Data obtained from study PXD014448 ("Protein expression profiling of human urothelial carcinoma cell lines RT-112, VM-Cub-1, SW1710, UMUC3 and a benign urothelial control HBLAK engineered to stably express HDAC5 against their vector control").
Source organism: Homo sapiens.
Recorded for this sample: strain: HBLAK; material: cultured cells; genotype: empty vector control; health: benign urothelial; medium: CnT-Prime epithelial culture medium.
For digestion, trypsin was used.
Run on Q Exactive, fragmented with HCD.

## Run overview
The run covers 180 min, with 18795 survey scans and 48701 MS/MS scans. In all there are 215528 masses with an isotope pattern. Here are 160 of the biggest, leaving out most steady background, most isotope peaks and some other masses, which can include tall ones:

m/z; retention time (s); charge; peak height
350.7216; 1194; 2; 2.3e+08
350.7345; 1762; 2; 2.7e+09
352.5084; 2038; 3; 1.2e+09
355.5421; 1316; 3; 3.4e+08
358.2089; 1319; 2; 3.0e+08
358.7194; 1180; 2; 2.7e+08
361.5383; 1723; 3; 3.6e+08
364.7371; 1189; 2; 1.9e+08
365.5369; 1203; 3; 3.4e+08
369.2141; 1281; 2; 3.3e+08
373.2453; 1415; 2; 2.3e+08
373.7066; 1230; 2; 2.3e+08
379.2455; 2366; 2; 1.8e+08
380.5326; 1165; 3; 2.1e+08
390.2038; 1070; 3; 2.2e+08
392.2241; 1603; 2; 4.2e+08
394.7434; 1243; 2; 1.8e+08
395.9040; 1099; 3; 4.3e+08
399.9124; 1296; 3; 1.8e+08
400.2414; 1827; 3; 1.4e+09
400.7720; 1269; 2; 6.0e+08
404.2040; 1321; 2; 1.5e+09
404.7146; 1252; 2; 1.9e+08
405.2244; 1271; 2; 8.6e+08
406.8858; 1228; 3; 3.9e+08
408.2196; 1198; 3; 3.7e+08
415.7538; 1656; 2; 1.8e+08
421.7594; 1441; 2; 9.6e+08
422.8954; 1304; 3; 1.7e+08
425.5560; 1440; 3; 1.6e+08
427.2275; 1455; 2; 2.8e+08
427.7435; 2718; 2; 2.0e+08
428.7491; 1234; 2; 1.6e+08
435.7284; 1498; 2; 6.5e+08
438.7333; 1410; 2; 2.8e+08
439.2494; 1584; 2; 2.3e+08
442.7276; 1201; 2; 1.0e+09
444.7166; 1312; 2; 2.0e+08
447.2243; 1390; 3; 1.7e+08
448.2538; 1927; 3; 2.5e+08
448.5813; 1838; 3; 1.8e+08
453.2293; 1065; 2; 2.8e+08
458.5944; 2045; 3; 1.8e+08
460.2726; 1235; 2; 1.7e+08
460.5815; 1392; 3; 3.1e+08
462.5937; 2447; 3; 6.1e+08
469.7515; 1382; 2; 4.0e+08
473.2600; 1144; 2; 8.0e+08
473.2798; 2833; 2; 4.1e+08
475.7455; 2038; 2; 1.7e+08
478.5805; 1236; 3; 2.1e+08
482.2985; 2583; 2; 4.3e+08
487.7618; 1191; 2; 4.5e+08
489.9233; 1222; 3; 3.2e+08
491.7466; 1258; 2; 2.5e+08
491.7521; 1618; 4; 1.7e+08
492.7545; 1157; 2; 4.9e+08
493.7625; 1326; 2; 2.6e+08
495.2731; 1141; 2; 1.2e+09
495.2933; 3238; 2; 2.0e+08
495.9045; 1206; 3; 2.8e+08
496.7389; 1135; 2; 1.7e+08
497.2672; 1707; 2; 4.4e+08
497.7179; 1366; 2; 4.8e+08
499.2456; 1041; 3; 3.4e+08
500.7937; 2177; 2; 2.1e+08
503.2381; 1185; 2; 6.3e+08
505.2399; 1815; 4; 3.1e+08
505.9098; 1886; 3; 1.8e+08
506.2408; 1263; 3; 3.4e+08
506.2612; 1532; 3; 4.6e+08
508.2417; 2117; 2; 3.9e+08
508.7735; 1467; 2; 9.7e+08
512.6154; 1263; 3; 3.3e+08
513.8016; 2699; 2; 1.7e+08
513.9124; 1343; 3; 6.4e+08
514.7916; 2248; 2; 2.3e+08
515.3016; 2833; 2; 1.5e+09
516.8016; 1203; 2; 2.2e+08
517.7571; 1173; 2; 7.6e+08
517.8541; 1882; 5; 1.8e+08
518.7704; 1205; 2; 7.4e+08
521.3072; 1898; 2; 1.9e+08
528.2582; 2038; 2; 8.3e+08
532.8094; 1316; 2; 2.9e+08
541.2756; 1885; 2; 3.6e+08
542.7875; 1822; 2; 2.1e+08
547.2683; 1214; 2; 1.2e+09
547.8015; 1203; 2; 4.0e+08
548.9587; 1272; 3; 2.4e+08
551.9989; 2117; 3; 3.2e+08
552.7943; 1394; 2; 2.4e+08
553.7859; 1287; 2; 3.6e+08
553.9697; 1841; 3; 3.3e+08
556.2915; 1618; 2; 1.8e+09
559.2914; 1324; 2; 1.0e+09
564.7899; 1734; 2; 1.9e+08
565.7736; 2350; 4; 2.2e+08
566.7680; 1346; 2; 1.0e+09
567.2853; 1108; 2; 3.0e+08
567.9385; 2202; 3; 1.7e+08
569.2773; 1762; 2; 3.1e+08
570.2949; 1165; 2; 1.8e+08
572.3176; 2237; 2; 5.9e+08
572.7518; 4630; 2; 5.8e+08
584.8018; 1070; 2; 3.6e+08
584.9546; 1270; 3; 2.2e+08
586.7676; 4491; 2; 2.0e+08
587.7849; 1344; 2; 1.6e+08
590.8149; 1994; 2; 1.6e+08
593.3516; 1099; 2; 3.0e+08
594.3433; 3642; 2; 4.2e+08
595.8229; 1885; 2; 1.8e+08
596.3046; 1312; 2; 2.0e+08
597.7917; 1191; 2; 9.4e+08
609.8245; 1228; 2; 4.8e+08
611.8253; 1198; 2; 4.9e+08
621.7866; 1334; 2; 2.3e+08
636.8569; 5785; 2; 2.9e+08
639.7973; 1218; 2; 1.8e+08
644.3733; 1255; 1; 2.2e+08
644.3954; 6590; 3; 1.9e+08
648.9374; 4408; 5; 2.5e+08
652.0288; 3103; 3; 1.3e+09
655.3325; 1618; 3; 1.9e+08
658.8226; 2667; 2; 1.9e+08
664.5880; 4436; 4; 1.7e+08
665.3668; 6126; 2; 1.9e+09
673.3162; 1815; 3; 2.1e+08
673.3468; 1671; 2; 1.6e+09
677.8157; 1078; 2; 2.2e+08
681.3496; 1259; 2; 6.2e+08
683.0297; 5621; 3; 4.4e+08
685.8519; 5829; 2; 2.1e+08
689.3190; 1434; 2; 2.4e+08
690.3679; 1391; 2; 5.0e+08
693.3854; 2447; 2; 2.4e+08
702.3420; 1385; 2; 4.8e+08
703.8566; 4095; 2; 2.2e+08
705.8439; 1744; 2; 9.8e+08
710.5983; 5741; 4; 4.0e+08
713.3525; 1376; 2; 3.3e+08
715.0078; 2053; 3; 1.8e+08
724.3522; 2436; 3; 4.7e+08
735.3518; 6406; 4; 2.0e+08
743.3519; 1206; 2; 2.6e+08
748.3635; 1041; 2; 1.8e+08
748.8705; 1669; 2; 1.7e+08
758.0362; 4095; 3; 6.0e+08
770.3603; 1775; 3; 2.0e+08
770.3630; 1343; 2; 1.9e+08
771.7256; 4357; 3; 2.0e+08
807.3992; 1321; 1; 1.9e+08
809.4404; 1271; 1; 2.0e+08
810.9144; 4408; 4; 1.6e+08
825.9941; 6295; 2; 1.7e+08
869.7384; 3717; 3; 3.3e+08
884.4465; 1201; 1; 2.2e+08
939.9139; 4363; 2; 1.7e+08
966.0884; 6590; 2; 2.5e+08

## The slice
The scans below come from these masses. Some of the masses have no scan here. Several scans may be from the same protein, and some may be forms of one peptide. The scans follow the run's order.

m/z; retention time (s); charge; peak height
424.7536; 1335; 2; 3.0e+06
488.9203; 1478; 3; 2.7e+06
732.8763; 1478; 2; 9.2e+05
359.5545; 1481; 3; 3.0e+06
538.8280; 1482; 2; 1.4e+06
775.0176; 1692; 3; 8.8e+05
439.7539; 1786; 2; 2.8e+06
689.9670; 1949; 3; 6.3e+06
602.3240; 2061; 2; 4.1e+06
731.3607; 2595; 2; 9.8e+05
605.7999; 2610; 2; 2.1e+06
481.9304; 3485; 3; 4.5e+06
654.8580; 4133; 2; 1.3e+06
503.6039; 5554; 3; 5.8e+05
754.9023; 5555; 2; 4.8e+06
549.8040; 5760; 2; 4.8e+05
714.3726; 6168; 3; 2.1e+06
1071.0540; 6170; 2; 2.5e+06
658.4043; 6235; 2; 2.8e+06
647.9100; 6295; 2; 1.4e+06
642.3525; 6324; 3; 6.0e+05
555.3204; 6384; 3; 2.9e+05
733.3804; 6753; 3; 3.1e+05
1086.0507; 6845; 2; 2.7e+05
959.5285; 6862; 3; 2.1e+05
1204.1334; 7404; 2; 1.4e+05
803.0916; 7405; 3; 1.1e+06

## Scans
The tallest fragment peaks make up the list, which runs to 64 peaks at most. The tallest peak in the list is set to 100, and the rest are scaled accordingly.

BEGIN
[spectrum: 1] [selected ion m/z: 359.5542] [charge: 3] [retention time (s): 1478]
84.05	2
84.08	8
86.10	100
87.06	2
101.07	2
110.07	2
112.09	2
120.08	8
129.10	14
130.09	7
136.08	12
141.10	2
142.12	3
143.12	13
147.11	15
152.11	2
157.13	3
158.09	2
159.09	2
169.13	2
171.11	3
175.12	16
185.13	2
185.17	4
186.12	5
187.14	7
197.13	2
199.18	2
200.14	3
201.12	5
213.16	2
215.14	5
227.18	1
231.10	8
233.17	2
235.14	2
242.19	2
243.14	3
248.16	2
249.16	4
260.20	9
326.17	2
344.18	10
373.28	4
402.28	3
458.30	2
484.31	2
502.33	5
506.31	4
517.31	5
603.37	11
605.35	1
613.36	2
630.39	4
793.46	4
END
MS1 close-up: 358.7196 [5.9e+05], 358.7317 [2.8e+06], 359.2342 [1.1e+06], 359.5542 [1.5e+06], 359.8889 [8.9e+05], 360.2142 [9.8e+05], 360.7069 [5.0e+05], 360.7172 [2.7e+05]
Rank 1: LAVYIDKVR [very high, 99%]
Protein: Lamin-B1 (LMNB1, P20700)
Fragment annotation: imm. K-NH3 84.08, imm. L/I 86.10, imm. R-NH3 112.09, imm. Y 136.08, int(AV-CO) 143.12, a2 157.13, y1-NH3 158.09, int(AV) 171.11, y1 175.12, b2 185.13, y3 402.28, y4 517.31, y5-NH3 613.36, y5 630.39, y6 793.46

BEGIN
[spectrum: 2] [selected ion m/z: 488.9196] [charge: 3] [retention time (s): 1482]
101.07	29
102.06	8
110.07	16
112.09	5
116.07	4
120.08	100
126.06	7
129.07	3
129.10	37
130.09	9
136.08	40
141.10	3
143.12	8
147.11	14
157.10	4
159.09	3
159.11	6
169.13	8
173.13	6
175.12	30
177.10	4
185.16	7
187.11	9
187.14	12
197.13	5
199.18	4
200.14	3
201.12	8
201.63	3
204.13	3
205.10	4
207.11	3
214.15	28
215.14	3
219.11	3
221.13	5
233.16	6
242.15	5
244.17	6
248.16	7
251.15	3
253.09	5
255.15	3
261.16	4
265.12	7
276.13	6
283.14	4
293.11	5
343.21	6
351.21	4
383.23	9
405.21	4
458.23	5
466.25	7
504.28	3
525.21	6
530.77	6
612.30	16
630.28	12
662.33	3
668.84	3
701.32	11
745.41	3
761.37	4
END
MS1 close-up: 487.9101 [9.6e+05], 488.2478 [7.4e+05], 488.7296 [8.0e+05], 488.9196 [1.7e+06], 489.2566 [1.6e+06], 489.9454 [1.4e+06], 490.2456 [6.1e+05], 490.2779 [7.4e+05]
Rank 1: (+57.02)-ALYETELADARR [high, 85%]
Protein: Lamin-B1 (LMNB1, P20700)
Fragment annotation: a1 101.07, imm. E 102.06, imm. R-NH3 112.09, b1 129.07, imm. Y 136.08, y1 175.12, y3^2 201.63, a2 214.15, b2 242.15, y6^2 351.21, b3 405.21, y8^2 466.25, y9^2 530.77, y10^2 612.30, y11^2 668.84

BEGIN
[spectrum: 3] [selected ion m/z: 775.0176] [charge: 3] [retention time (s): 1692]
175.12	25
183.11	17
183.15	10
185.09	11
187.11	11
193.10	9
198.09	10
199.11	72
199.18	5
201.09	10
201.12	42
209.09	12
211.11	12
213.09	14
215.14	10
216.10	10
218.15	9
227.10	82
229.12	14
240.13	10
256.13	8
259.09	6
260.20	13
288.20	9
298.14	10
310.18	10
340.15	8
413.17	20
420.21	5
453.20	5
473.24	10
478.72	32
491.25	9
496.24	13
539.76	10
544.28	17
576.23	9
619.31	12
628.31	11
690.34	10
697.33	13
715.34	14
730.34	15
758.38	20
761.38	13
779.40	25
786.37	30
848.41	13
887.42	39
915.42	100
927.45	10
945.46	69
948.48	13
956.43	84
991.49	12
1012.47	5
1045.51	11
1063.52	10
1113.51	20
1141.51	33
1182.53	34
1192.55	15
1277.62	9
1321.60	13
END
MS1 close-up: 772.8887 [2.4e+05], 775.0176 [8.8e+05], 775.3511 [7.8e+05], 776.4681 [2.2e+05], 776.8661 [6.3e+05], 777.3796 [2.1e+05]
Rank 1: DRVAGESAEPEPEPEADYYAK [very high, 99%]
Protein: Transforming growth factor beta-1 proprotein (TGFB1, P01137)
Fragment annotation: y2-NH3 201.12, y2 218.15, int(AEP) 298.14, int(PEAD) 413.17, int(EPEP) 453.20, y8^2 478.72, y4 544.28, int(PEADY) 576.23, b6 628.31, b7-H2O 697.33, b7 715.34, y6 730.34, a8 758.38, b8 786.37, a9 887.42, b9 915.42, y8 956.43, b10 1012.47, b11 1141.51, y10 1182.53

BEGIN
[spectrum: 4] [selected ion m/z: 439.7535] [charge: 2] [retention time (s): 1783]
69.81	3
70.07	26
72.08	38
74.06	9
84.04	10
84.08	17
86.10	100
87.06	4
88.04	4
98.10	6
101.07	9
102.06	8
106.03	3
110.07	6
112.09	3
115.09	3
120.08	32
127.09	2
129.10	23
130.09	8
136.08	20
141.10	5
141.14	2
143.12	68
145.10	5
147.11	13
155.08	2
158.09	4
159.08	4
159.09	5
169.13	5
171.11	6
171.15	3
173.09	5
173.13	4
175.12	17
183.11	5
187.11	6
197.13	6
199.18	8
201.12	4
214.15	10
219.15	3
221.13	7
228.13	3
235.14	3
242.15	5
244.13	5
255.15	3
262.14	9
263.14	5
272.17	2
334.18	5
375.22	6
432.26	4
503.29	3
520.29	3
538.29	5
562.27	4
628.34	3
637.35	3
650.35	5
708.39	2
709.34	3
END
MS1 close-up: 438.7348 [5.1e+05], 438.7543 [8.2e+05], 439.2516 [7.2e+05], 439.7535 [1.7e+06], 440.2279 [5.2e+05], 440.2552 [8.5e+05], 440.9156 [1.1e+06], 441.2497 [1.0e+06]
Rank 1: (+57.02)-LAVYIDK [moderate, 75%]
Protein: Lamin-B1 (LMNB1, P20700), if the peptide is right
Fragment annotation: imm. V 72.08, imm. K-NH3 84.08, imm. L/I 86.10, imm. D 88.04, y1-H2O 129.10, y1-NH3 130.09, imm. Y 136.08, a1 143.12, y1 147.11, b1 171.11, a2 214.15, int(VY-CO) 235.14, b2 242.15, y2-H2O 244.13, y2 262.14, int(VY) 263.14, int(AVY) 334.18, y3 375.22, y4 538.29, y5 637.35, y6 708.39

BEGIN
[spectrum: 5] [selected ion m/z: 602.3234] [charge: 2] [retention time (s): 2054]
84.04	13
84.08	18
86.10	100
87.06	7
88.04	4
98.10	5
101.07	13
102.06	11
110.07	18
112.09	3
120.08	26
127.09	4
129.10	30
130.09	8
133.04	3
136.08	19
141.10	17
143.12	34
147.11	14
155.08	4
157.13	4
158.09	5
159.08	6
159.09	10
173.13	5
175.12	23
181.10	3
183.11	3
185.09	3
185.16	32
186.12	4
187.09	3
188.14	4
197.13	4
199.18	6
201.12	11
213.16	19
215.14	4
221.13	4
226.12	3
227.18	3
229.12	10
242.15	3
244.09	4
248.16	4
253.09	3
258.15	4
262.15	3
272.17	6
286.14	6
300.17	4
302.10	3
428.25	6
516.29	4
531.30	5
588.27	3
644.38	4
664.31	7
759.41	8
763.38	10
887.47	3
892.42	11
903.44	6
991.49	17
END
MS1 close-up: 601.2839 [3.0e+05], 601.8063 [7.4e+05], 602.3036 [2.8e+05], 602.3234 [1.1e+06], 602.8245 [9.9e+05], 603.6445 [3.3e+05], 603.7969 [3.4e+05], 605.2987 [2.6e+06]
Rank 1: VIVEVC(+57.02)EVTR [very high, 99%]
Protein: Thioredoxin-interacting protein (TXNIP, Q9H3M7)
Fragment annotation: imm. E-H2O 84.04, imm. L/I 86.10, imm. E 102.06, imm. R-NH3 112.09, imm. C(cam) 133.04, y1-NH3 158.09, y1 175.12, a2 185.16, b2 213.16, y5 664.31, y6 763.38, y7 892.42, y8 991.49

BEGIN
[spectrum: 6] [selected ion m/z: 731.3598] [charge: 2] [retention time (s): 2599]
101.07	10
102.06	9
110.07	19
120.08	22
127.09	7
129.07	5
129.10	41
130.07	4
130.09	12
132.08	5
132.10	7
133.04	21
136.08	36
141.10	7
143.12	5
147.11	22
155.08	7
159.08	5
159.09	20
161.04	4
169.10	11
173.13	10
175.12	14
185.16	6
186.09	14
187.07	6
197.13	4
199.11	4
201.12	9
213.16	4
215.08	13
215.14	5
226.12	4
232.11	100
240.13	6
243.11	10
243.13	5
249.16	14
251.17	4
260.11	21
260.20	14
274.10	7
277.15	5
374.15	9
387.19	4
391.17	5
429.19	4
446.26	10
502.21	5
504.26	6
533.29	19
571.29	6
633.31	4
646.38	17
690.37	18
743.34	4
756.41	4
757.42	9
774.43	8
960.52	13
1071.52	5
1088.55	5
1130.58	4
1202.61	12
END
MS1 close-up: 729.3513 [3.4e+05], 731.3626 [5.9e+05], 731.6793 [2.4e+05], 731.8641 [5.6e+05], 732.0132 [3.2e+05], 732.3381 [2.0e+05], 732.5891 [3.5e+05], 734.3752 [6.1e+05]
Rank 1: C(+57.02)VNQWQLSGELK [very high, 99%]
Protein: THO complex subunit 6 (THOC6, Q86W42)
Fragment annotation: imm. Q 101.07, imm. E 102.06, y1-H2O 129.10, y1-NH3 130.09, a1 133.04, y1 147.11, int(GE-CO) 159.08, imm. W 159.09, int(LS-CO) 173.13, int(GE) 187.07, int(LS) 201.12, int(EL-CO) 215.14, a2 232.11, int(NQ) 243.11, int(EL) 243.13, b2 260.11, y2 260.20, int(SGE) 274.10, b3 374.15, int(LSGE) 387.19, int(NQW) 429.19, y4 446.26, b4 502.21, y5 533.29, y6 646.38, y7-NH3 757.42, y7 774.43, y8 960.52, y10 1202.61

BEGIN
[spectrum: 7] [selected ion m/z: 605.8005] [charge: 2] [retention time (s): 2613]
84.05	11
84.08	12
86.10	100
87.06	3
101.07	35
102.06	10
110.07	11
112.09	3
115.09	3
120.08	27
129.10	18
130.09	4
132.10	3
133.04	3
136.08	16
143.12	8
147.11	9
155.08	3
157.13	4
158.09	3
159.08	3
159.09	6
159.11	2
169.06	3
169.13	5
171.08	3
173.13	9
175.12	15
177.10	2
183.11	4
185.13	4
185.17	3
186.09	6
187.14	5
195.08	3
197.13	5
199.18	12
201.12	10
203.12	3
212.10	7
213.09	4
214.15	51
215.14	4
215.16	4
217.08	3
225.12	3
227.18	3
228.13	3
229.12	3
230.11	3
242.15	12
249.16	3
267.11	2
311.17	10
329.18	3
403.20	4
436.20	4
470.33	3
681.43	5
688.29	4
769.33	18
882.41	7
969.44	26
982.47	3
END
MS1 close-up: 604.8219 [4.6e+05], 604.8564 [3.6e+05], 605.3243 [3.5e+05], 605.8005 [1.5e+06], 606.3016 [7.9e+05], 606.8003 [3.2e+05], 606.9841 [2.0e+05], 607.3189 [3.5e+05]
Rank 1: (+57.02)-ALSIGFETC(+57.02)R [moderate, 65%]
Protein: CD44 antigen (CD44, P16070), if the peptide is right
Fragment annotation: imm. E-H2O 84.05, imm. L/I 86.10, a1 101.07, imm. E 102.06, imm. R-NH3 112.09, imm. F 120.08, imm. C(cam) 133.04, y1-NH3 158.09, int(LS-CO) 173.13, y1 175.12, int(LS-H2O) 183.11, int(LS) 201.12, a2 214.15, a2 13C 215.16, b2 242.15, b3-H2O 311.17, b3 329.18, y3 436.20, y6 769.33, y7 882.41, y8 969.44

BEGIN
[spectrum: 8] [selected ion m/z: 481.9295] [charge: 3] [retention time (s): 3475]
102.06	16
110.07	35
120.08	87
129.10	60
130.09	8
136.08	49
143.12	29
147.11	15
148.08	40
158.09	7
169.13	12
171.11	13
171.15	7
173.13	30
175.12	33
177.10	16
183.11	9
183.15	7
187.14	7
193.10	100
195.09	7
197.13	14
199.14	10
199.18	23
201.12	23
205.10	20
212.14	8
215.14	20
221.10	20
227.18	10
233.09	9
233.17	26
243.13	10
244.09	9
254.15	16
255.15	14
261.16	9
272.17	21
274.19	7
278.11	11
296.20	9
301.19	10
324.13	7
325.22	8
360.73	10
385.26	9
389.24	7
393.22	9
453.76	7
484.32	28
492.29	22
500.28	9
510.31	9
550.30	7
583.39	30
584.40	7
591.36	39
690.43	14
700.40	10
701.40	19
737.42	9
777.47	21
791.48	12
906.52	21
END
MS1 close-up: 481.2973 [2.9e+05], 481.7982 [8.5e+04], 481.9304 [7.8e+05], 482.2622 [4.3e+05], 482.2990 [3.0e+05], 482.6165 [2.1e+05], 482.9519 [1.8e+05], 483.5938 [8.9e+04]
Rank 1: (+57.02)-YGFIEGHVVIPR [moderate, 70%]
Protein: CD44 antigen (CD44, P16070), if the peptide is right
Fragment annotation: imm. E 102.06, imm. H 110.07, imm. F 120.08, imm. Y 136.08, y1-NH3 158.09, int(VV-CO) 171.15, y1 175.12, int(GF-CO) 177.10, a1 193.10, int(GH) 195.09, int(VV) 199.14, int(GF) 205.10, int(IE-CO) 215.14, int(FI-CO) 233.17, int(IE) 243.13, y2-NH3 255.15, int(FI) 261.16, y2 272.17, b2 278.11, int(EGH) 324.13, y6^2 360.73, y3 385.26, y7^2 389.24, int(GHVV) 393.22, y8^2 453.76, y4 484.32, y9^2 510.31, y5 583.39, y7 777.47, y8 906.52

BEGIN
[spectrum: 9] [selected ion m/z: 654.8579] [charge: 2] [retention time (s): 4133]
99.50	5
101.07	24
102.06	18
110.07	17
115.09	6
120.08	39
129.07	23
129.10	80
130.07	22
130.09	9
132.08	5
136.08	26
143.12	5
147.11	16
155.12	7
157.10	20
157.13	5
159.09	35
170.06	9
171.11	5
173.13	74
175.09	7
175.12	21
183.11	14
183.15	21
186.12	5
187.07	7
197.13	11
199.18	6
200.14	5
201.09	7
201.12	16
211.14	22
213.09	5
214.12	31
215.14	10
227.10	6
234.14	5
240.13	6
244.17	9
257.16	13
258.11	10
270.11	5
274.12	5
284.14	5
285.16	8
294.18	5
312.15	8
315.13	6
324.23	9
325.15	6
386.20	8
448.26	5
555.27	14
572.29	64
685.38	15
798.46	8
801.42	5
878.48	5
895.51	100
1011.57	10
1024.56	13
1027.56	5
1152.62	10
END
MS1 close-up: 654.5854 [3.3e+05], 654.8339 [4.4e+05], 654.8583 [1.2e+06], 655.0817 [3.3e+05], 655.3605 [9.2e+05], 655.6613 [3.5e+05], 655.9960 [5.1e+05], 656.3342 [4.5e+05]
Rank 1: GVGAEPLLPWNR [very high, 99%]
Protein: 5'-3' exoribonuclease 2 (XRN2, Q9H0D6)
Fragment annotation: int(GA-CO) 101.07, imm. E 102.06, int(GA) 129.07, a2 129.10, b2 157.10, imm. W 159.09, y1 175.12, int(PL-CO) 183.15, a3 186.12, int(AE) 201.09, int(PL) 211.14, b3 214.12, int(EP) 227.10, a4 257.16, int(GAE) 258.11, int(PW) 284.14, b4 285.16, int(PLL) 324.23, y7^2 448.26, y4-NH3 555.27, y4 572.29, y5 685.38, y6 798.46, y7-NH3 878.48, y7 895.51, y8 1024.56, y10 1152.62

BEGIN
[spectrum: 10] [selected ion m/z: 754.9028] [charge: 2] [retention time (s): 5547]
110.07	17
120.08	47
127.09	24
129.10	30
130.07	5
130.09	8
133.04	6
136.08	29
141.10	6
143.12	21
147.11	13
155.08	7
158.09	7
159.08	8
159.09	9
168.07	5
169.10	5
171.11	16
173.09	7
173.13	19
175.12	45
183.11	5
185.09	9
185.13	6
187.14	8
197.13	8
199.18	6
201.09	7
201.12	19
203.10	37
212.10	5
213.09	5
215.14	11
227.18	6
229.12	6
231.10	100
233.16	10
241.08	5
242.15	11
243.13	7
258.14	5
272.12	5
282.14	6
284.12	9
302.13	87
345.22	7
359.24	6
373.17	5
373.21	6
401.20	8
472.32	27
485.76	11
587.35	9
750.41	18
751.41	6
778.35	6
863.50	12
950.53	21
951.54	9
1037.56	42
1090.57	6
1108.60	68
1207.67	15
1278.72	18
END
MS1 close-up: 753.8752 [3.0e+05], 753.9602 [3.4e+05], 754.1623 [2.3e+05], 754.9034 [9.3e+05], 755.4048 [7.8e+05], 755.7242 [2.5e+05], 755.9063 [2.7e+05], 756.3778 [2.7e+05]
Rank 1: TEAVASSLYDILAR [very high, 99%]
Protein: Beta-galactosidase (GLB1, P16278)
Fragment annotation: imm. Y 136.08, int(AV-CO) 143.12, y1-NH3 158.09, int(AS) 159.08, int(AV) 171.11, int(EA-CO) 173.09, int(SL-CO) 173.13, y1 175.12, int(SL-H2O) 183.11, int(LA) 185.13, int(IL-CO) 199.18, int(EA) 201.09, int(SL) 201.12, a2 203.10, b2-H2O 213.09, int(IL) 227.18, int(DI) 229.12, b2 231.10, int(AVA) 242.15, int(VAS) 258.14, b3-H2O 284.12, b3 302.13, y3 359.24, a4 373.21, b4 401.20, y4 472.32, y5 587.35, y6 750.41, y7 863.50, y8 950.53, y9 1037.56, y10 1108.60, y11 1207.67, y12 1278.72

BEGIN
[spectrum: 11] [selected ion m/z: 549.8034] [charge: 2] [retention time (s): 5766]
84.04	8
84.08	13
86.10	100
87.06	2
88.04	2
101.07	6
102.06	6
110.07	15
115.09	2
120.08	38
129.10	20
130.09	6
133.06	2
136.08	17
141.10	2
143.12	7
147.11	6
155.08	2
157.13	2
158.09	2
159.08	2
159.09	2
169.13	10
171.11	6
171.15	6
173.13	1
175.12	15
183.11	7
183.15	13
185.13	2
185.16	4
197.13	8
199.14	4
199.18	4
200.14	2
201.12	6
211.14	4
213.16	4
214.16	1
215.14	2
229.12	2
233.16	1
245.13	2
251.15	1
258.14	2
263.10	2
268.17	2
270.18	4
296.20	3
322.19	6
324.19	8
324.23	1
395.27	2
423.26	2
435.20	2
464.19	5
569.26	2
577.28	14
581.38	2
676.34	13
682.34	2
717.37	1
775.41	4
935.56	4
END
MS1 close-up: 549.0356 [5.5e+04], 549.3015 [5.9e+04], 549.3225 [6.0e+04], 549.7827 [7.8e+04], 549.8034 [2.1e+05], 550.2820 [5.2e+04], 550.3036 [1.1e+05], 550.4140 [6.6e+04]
Rank 1: (-17.03)-QLVVVLC(+57.02)ER [very high, 99%]
Protein: Nuclear pore complex protein Nup160 (NUP160, Q12769)
Fragment annotation: a1 84.04, imm. L/I 86.10, imm. Q 101.07, imm. E 102.06, y1-NH3 158.09, int(VV-CO) 171.15, y1 175.12, int(LV-CO) 185.16, a2 197.13, int(VV) 199.14, int(LV) 213.16, a3 296.20, b3 324.19, a4 395.27, b4 423.26, y3 464.19, y4 577.28, y5 676.34, y6 775.41

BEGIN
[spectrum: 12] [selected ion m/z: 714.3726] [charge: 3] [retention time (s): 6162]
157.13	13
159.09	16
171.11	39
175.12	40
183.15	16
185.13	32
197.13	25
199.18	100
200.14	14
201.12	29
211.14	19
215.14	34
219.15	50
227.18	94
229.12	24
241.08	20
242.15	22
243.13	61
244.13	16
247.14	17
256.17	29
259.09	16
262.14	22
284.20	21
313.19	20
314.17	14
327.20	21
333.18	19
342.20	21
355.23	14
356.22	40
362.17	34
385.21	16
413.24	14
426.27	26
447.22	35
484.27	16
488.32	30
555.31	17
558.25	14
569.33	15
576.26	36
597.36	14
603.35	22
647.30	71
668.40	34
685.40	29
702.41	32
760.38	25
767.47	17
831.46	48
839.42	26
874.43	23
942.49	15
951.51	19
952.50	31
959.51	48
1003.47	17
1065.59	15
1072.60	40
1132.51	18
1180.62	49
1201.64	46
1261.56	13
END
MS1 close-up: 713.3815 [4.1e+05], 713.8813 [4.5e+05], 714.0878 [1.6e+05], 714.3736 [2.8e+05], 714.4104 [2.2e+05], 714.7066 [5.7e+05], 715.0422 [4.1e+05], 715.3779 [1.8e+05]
Rank 1: VAIAALEVLEEENLAENADK [very high, 99%]
Protein: Ornithine aminotransferase, mitochondrial (OAT, P04181)
Fragment annotation: b2 171.11, int(AIA) 256.17, y2 262.14, b3 284.20, int(ALE) 314.17, int(AIAA) 327.20, y3 333.18, int(LEV) 342.20, b4 355.23, int(AALE) 385.21, int(ALEV) 413.24, b5 426.27, y4 447.22, y5-H2O 558.25, y5 576.26, y6 647.30, b7 668.40, y7 760.38, b8 767.47, y8 874.43, y9 1003.47, y10 1132.51, y11 1261.56

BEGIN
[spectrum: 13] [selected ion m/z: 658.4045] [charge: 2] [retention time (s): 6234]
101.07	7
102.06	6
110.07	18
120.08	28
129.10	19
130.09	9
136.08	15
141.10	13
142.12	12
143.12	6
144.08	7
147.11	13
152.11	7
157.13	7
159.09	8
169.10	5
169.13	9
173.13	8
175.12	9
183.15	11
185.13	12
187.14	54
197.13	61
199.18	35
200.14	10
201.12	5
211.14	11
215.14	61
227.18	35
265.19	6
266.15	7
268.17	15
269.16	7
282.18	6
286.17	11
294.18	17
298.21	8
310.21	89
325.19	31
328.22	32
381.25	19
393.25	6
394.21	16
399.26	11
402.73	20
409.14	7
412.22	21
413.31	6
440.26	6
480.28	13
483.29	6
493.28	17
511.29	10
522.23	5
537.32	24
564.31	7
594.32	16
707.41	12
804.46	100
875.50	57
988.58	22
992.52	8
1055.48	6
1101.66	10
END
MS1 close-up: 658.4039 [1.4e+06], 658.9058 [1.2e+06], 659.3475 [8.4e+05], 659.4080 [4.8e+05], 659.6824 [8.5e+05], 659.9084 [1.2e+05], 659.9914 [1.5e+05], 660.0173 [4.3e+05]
Rank 1: LTLLAPLNSVFK [very high, 99%]
Protein: Transforming growth factor-beta-induced protein ig-h3 (TGFBI, Q15582)
Fragment annotation: imm. F 120.08, y1-H2O 129.10, y1-NH3 130.09, int(AP-CO) 141.10, y1 147.11, int(LA-CO) 157.13, int(AP) 169.10, int(PL-CO) 183.15, int(LA) 185.13, a2 187.14, b2-H2O 197.13, int(LL-CO) 199.18, int(PL) 211.14, b2 215.14, int(LL) 227.18, int(LAP) 282.18, y2 294.18, int(LLA) 298.21, b3-H2O 310.21, int(PLN) 325.19, b3 328.22, y3 393.25, int(TLLA) 399.26, y7^2 402.73, int(PLNS) 412.22, y4 480.28, int(PLNSV) 511.29, y5 594.32, y6 707.41, y7 804.46, y8 875.50, y9 988.58, y10 1101.66

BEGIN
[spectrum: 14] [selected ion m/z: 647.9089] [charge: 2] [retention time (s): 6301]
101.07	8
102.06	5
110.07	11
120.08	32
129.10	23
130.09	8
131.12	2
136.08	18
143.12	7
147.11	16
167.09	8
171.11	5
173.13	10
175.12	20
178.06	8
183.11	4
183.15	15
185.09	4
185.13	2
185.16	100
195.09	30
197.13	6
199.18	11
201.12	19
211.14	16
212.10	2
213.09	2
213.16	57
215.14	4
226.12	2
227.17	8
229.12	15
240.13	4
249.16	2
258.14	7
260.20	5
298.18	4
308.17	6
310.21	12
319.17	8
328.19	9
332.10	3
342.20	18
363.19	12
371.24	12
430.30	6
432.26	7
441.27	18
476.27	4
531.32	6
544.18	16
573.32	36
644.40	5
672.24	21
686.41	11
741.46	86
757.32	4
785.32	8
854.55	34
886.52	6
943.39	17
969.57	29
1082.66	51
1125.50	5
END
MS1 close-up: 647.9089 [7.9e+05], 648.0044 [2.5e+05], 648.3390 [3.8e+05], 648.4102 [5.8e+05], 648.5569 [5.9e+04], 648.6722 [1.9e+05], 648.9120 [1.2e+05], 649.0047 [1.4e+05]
Rank 1: VILDLPLVIGSR [very high, 99%]
Protein: Thioredoxin-interacting protein (TXNIP, Q9H3M7)
Fragment annotation: int(IG-CO) 143.12, int(IG) 171.11, y1 175.12, int(LP-CO) 183.15, a2 185.16, int(IL-CO) 199.18, int(LD-CO) 201.12, int(LP) 211.14, b2 213.16, int(IL) 227.17, int(LD) 229.12, int(IGS-H2O) 240.13, int(IGS) 258.14, int(PLV) 310.21, y3 319.17, int(ILD) 342.20, y7^2 371.24, y4 432.26, b4 441.27, y5 531.32, y6 644.40, y7 741.46, y8 854.55, y9 969.57, y10 1082.66

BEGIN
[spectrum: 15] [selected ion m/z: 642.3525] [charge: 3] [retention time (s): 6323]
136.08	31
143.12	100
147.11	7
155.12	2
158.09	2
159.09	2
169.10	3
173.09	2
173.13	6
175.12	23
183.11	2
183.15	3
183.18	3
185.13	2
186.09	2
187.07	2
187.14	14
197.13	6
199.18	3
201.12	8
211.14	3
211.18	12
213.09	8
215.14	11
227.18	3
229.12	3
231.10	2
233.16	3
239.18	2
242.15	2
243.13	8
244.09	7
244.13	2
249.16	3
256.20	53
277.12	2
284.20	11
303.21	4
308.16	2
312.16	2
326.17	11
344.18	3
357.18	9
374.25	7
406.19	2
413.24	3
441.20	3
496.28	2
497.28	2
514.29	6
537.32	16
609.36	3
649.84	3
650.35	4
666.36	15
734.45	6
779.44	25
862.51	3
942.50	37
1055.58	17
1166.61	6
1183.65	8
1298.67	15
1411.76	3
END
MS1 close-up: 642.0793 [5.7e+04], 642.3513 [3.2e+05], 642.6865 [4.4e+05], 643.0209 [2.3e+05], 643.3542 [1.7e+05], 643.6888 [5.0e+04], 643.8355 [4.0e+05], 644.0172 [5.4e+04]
Rank 1: (+57.02)-LLETIDQLYLEYAKR [moderate, 70%]
Protein: Alpha-actinin-1 (ACTN1, P12814), if the peptide is right
Fragment annotation: imm. Y 136.08, a1 143.12, y1-NH3 158.09, y1 175.12, int(TI-CO) 187.14, int(TI-H2O) 197.13, int(ID-CO) 201.12, int(ET-H2O) 213.09, int(TI) 215.14, int(ID) 229.12, int(ET) 231.10, int(QL) 242.15, int(LE) 243.13, int(DQ) 244.09, a2 256.20, b2 284.20, y2 303.21, int(LET-H2O) 326.17, int(LET) 344.18, int(IDQ) 357.18, y3 374.25, b3 413.24, b4-H2O 496.28, b4 514.29, y4 537.32, b5-H2O 609.36, y10^2 649.84, y5 666.36, y6 779.44, y7 942.50, y8 1055.58, y9-NH3 1166.61, y9 1183.65, y10 1298.67, y11 1411.76

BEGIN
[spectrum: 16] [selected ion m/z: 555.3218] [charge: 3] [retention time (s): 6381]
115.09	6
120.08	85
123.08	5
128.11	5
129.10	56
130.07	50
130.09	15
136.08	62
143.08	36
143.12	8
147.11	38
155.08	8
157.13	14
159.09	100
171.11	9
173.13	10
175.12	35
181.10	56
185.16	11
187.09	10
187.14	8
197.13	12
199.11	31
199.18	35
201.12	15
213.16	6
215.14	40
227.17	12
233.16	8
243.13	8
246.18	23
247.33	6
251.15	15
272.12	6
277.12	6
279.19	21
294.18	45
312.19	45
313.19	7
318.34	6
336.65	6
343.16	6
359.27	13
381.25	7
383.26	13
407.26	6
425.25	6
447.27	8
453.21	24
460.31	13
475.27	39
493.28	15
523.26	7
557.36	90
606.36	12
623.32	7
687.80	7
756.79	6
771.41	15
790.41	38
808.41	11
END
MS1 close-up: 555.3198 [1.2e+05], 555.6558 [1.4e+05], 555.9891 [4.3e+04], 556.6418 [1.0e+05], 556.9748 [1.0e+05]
Rank 1: ELIHISDWLPTLVK [very high, 99%]
Protein: Arylsulfatase B (ARSB, P15848)
Fragment annotation: y1-H2O 129.10, y1-NH3 130.09, y1 147.11, imm. W 159.09, a2 215.14, b2 243.13, y2 246.18, y5^2 279.19, int(LPT-H2O) 294.18, int(LPT) 312.19, y3 359.27, int(HISD) 453.21, y4 460.31, b4-H2O 475.27, b4 493.28, y5 557.36, b5 606.36, b7-H2O 790.41, b7 808.41

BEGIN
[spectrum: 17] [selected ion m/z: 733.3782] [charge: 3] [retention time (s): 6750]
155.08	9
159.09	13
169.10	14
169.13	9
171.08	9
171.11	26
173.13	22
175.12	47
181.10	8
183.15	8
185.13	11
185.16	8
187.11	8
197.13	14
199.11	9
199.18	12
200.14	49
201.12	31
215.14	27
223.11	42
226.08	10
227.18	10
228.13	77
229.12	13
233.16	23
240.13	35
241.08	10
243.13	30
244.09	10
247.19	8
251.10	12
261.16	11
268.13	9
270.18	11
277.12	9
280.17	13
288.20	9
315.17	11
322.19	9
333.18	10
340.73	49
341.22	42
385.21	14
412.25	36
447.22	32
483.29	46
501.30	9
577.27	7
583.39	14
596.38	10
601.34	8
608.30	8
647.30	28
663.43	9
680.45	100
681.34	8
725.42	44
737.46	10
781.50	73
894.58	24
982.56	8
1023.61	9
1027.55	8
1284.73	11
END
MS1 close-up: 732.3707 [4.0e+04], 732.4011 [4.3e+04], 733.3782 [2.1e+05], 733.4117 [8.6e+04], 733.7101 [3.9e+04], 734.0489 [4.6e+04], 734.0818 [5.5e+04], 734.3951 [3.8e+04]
Rank 1: (+57.02)-VAIAALEVLEEENLAENADK [low, 40%]
Protein: Ornithine aminotransferase, mitochondrial (OAT, P04181), if the peptide is right
Fragment annotation: a2 200.14, b2 228.13, y3-H2O 315.17, y3 333.18, b3 341.22, int(AALE) 385.21, b4 412.25, y4 447.22, b5 483.29, b6 596.38, y6 647.30, b7 725.42

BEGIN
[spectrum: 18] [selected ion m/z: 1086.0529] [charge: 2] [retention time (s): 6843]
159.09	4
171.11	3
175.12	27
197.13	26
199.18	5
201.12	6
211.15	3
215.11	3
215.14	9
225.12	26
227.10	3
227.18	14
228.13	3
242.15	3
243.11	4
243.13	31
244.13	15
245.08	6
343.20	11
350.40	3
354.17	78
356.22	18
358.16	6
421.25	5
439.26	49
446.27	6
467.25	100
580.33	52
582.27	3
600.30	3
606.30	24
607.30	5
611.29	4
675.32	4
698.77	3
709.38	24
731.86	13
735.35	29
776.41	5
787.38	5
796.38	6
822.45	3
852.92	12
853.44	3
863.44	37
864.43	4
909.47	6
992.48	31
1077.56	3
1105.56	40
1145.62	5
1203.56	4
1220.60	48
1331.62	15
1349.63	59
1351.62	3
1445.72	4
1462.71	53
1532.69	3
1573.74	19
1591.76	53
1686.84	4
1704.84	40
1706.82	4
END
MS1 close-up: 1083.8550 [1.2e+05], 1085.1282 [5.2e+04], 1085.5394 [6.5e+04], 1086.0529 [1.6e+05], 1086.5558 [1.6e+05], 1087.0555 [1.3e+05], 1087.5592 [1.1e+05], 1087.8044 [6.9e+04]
Rank 1: (-17.03)-QIEILELEDLEKEC(+57.02)SLAR [very high, 99%]
Protein: Nuclear pore complex protein Nup160 (NUP160, Q12769)
Fragment annotation: y1 175.12, a2 197.13, int(IL-CO) 199.18, int(SL) 201.12, int(IE-CO) 215.14, b2 225.12, int(IL) 227.18, int(IE) 243.13, int(ED) 245.08, b3 354.17, int(IEI) 356.22, int(LED) 358.16, a4 439.26, y4 446.27, b4 467.25, b5 580.33, y5 606.30, y11^2 675.32, b6 709.38, y12^2 731.86, y6 735.35, y13-H2O^2 787.38, y13^2 796.38, y14^2 852.92, y7 863.44, y15^2 909.47, y8 992.48, y9 1105.56, y10-NH3 1203.56, y10 1220.60, y11-H2O 1331.62, y11 1349.63, y12 1462.71, y13-H2O 1573.74, y13 1591.76, y14-H2O 1686.84, y14 1704.84

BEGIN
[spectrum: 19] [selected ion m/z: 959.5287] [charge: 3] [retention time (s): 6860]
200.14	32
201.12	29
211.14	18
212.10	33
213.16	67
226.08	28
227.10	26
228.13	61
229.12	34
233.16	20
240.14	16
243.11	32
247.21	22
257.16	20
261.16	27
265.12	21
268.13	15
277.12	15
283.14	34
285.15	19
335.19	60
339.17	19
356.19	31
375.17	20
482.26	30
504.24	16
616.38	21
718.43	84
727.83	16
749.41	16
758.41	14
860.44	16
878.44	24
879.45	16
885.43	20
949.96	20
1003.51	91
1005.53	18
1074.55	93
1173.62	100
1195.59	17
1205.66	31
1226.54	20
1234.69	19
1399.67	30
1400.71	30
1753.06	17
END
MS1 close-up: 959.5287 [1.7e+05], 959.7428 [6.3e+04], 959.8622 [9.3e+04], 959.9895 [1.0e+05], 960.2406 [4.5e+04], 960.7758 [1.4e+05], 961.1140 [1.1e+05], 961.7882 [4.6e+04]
Rank 1: LVQKFPLGSYTIQNIVAGSTYLFSTK isolated at M+1 [high, 85%]
Protein: Leucyl-cystinyl aminopeptidase (LNPEP, Q9UIQ6)
Fragment annotation: b2 213.16, int(VAG) 228.13, y3 335.19, int(IQN) 356.19, y4 482.26, b5 616.38, y6 758.41, y9 1003.51, y10 1074.55, y11 1173.62, b11 1234.69

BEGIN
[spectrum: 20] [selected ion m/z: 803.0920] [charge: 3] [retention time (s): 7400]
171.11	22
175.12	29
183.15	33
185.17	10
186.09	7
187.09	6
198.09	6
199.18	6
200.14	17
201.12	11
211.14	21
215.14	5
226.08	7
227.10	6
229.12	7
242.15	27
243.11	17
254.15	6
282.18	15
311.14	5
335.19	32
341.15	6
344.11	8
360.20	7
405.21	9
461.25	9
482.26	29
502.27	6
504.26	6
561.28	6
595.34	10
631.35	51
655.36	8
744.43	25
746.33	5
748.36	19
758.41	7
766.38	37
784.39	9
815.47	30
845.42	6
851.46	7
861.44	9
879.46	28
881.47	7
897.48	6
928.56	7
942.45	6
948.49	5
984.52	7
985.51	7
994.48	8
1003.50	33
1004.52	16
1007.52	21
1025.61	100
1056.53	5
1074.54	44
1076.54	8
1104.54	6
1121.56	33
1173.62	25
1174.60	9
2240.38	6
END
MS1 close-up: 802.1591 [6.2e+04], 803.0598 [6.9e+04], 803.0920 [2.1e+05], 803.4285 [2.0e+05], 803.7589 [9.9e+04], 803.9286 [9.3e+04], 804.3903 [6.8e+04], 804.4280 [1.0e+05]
Rank 1: FPLGSYTIQNIVAGSTYLFSTK [very high, 98%]
Protein: Leucyl-cystinyl aminopeptidase (LNPEP, Q9UIQ6)
Fragment annotation: y3 335.19, y4 482.26, b5 502.27, y5 595.34, b7-H2O 748.36, y6 758.41, b7 766.38, b8-H2O 861.44, b8 879.46, y9-H2O 985.51, y9 1003.50, b9 1007.52, y10-H2O 1056.53, y10 1074.54, b10-NH3 1104.54, b10 1121.56, y11 1173.62

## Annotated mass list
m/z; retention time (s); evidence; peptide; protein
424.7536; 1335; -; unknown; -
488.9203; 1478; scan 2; (+57.02)-ALYETELADARR; LMNB1
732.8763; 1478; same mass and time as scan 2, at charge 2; (+57.02)-ALYETELADARR; LMNB1
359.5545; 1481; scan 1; LAVYIDKVR; LMNB1
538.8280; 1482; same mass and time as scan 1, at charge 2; LAVYIDKVR; LMNB1
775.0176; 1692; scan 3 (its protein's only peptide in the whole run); DRVAGESAEPEPEPEADYYAK; TGFB1 (rests on one peptide)
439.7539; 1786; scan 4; (+57.02)-LAVYIDK (uncertain); LMNB1, if the peptide is right
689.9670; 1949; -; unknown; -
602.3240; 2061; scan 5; VIVEVC(+57.02)EVTR; TXNIP
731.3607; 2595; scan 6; C(+57.02)VNQWQLSGELK; THOC6
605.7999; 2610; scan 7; (+57.02)-ALSIGFETC(+57.02)R (uncertain); CD44, if the peptide is right
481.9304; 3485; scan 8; (+57.02)-YGFIEGHVVIPR (uncertain); CD44, if the peptide is right
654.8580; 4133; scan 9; GVGAEPLLPWNR; XRN2
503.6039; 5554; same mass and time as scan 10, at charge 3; TEAVASSLYDILAR; GLB1
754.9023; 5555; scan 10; TEAVASSLYDILAR; GLB1
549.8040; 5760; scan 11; (-17.03)-QLVVVLC(+57.02)ER; NUP160
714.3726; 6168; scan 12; VAIAALEVLEEENLAENADK; OAT
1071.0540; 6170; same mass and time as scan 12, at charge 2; VAIAALEVLEEENLAENADK; OAT
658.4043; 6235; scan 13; LTLLAPLNSVFK; TGFBI
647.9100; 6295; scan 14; VILDLPLVIGSR; TXNIP
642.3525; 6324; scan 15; (+57.02)-LLETIDQLYLEYAKR (uncertain); ACTN1, if the peptide is right
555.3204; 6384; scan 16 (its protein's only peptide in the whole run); ELIHISDWLPTLVK; ARSB (rests on one peptide)
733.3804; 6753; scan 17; (+57.02)-VAIAALEVLEEENLAENADK (only a guess); OAT, if the peptide is right
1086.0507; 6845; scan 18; (-17.03)-QIEILELEDLEKEC(+57.02)SLAR; NUP160
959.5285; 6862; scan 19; LVQKFPLGSYTIQNIVAGSTYLFSTK isolated at M+1; LNPEP
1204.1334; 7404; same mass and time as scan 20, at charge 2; FPLGSYTIQNIVAGSTYLFSTK; LNPEP
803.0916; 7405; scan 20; FPLGSYTIQNIVAGSTYLFSTK; LNPEP

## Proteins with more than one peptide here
- Scans 1 and 2: 2 peptides of Lamin-B1 (LMNB1, P20700). These scans cover residues 43-51 and 80-91 of its 586 residues. Scan 4 may belong here too.
- Scans 5 and 14: 2 peptides of Thioredoxin-interacting protein (TXNIP, Q9H3M7). These scans cover residues 31-40 and 288-299 of its 391 residues.
- Scans 11 and 18: 2 peptides of Nuclear pore complex protein Nup160 (NUP160, Q12769). These scans cover residues 1036-1044 and 1174-1191 of its 1436 residues.
- Scans 19 and 20: 2 peptides of Leucyl-cystinyl aminopeptidase (LNPEP, Q9UIQ6). These scans cover residues 952-977 of its 1025 residues.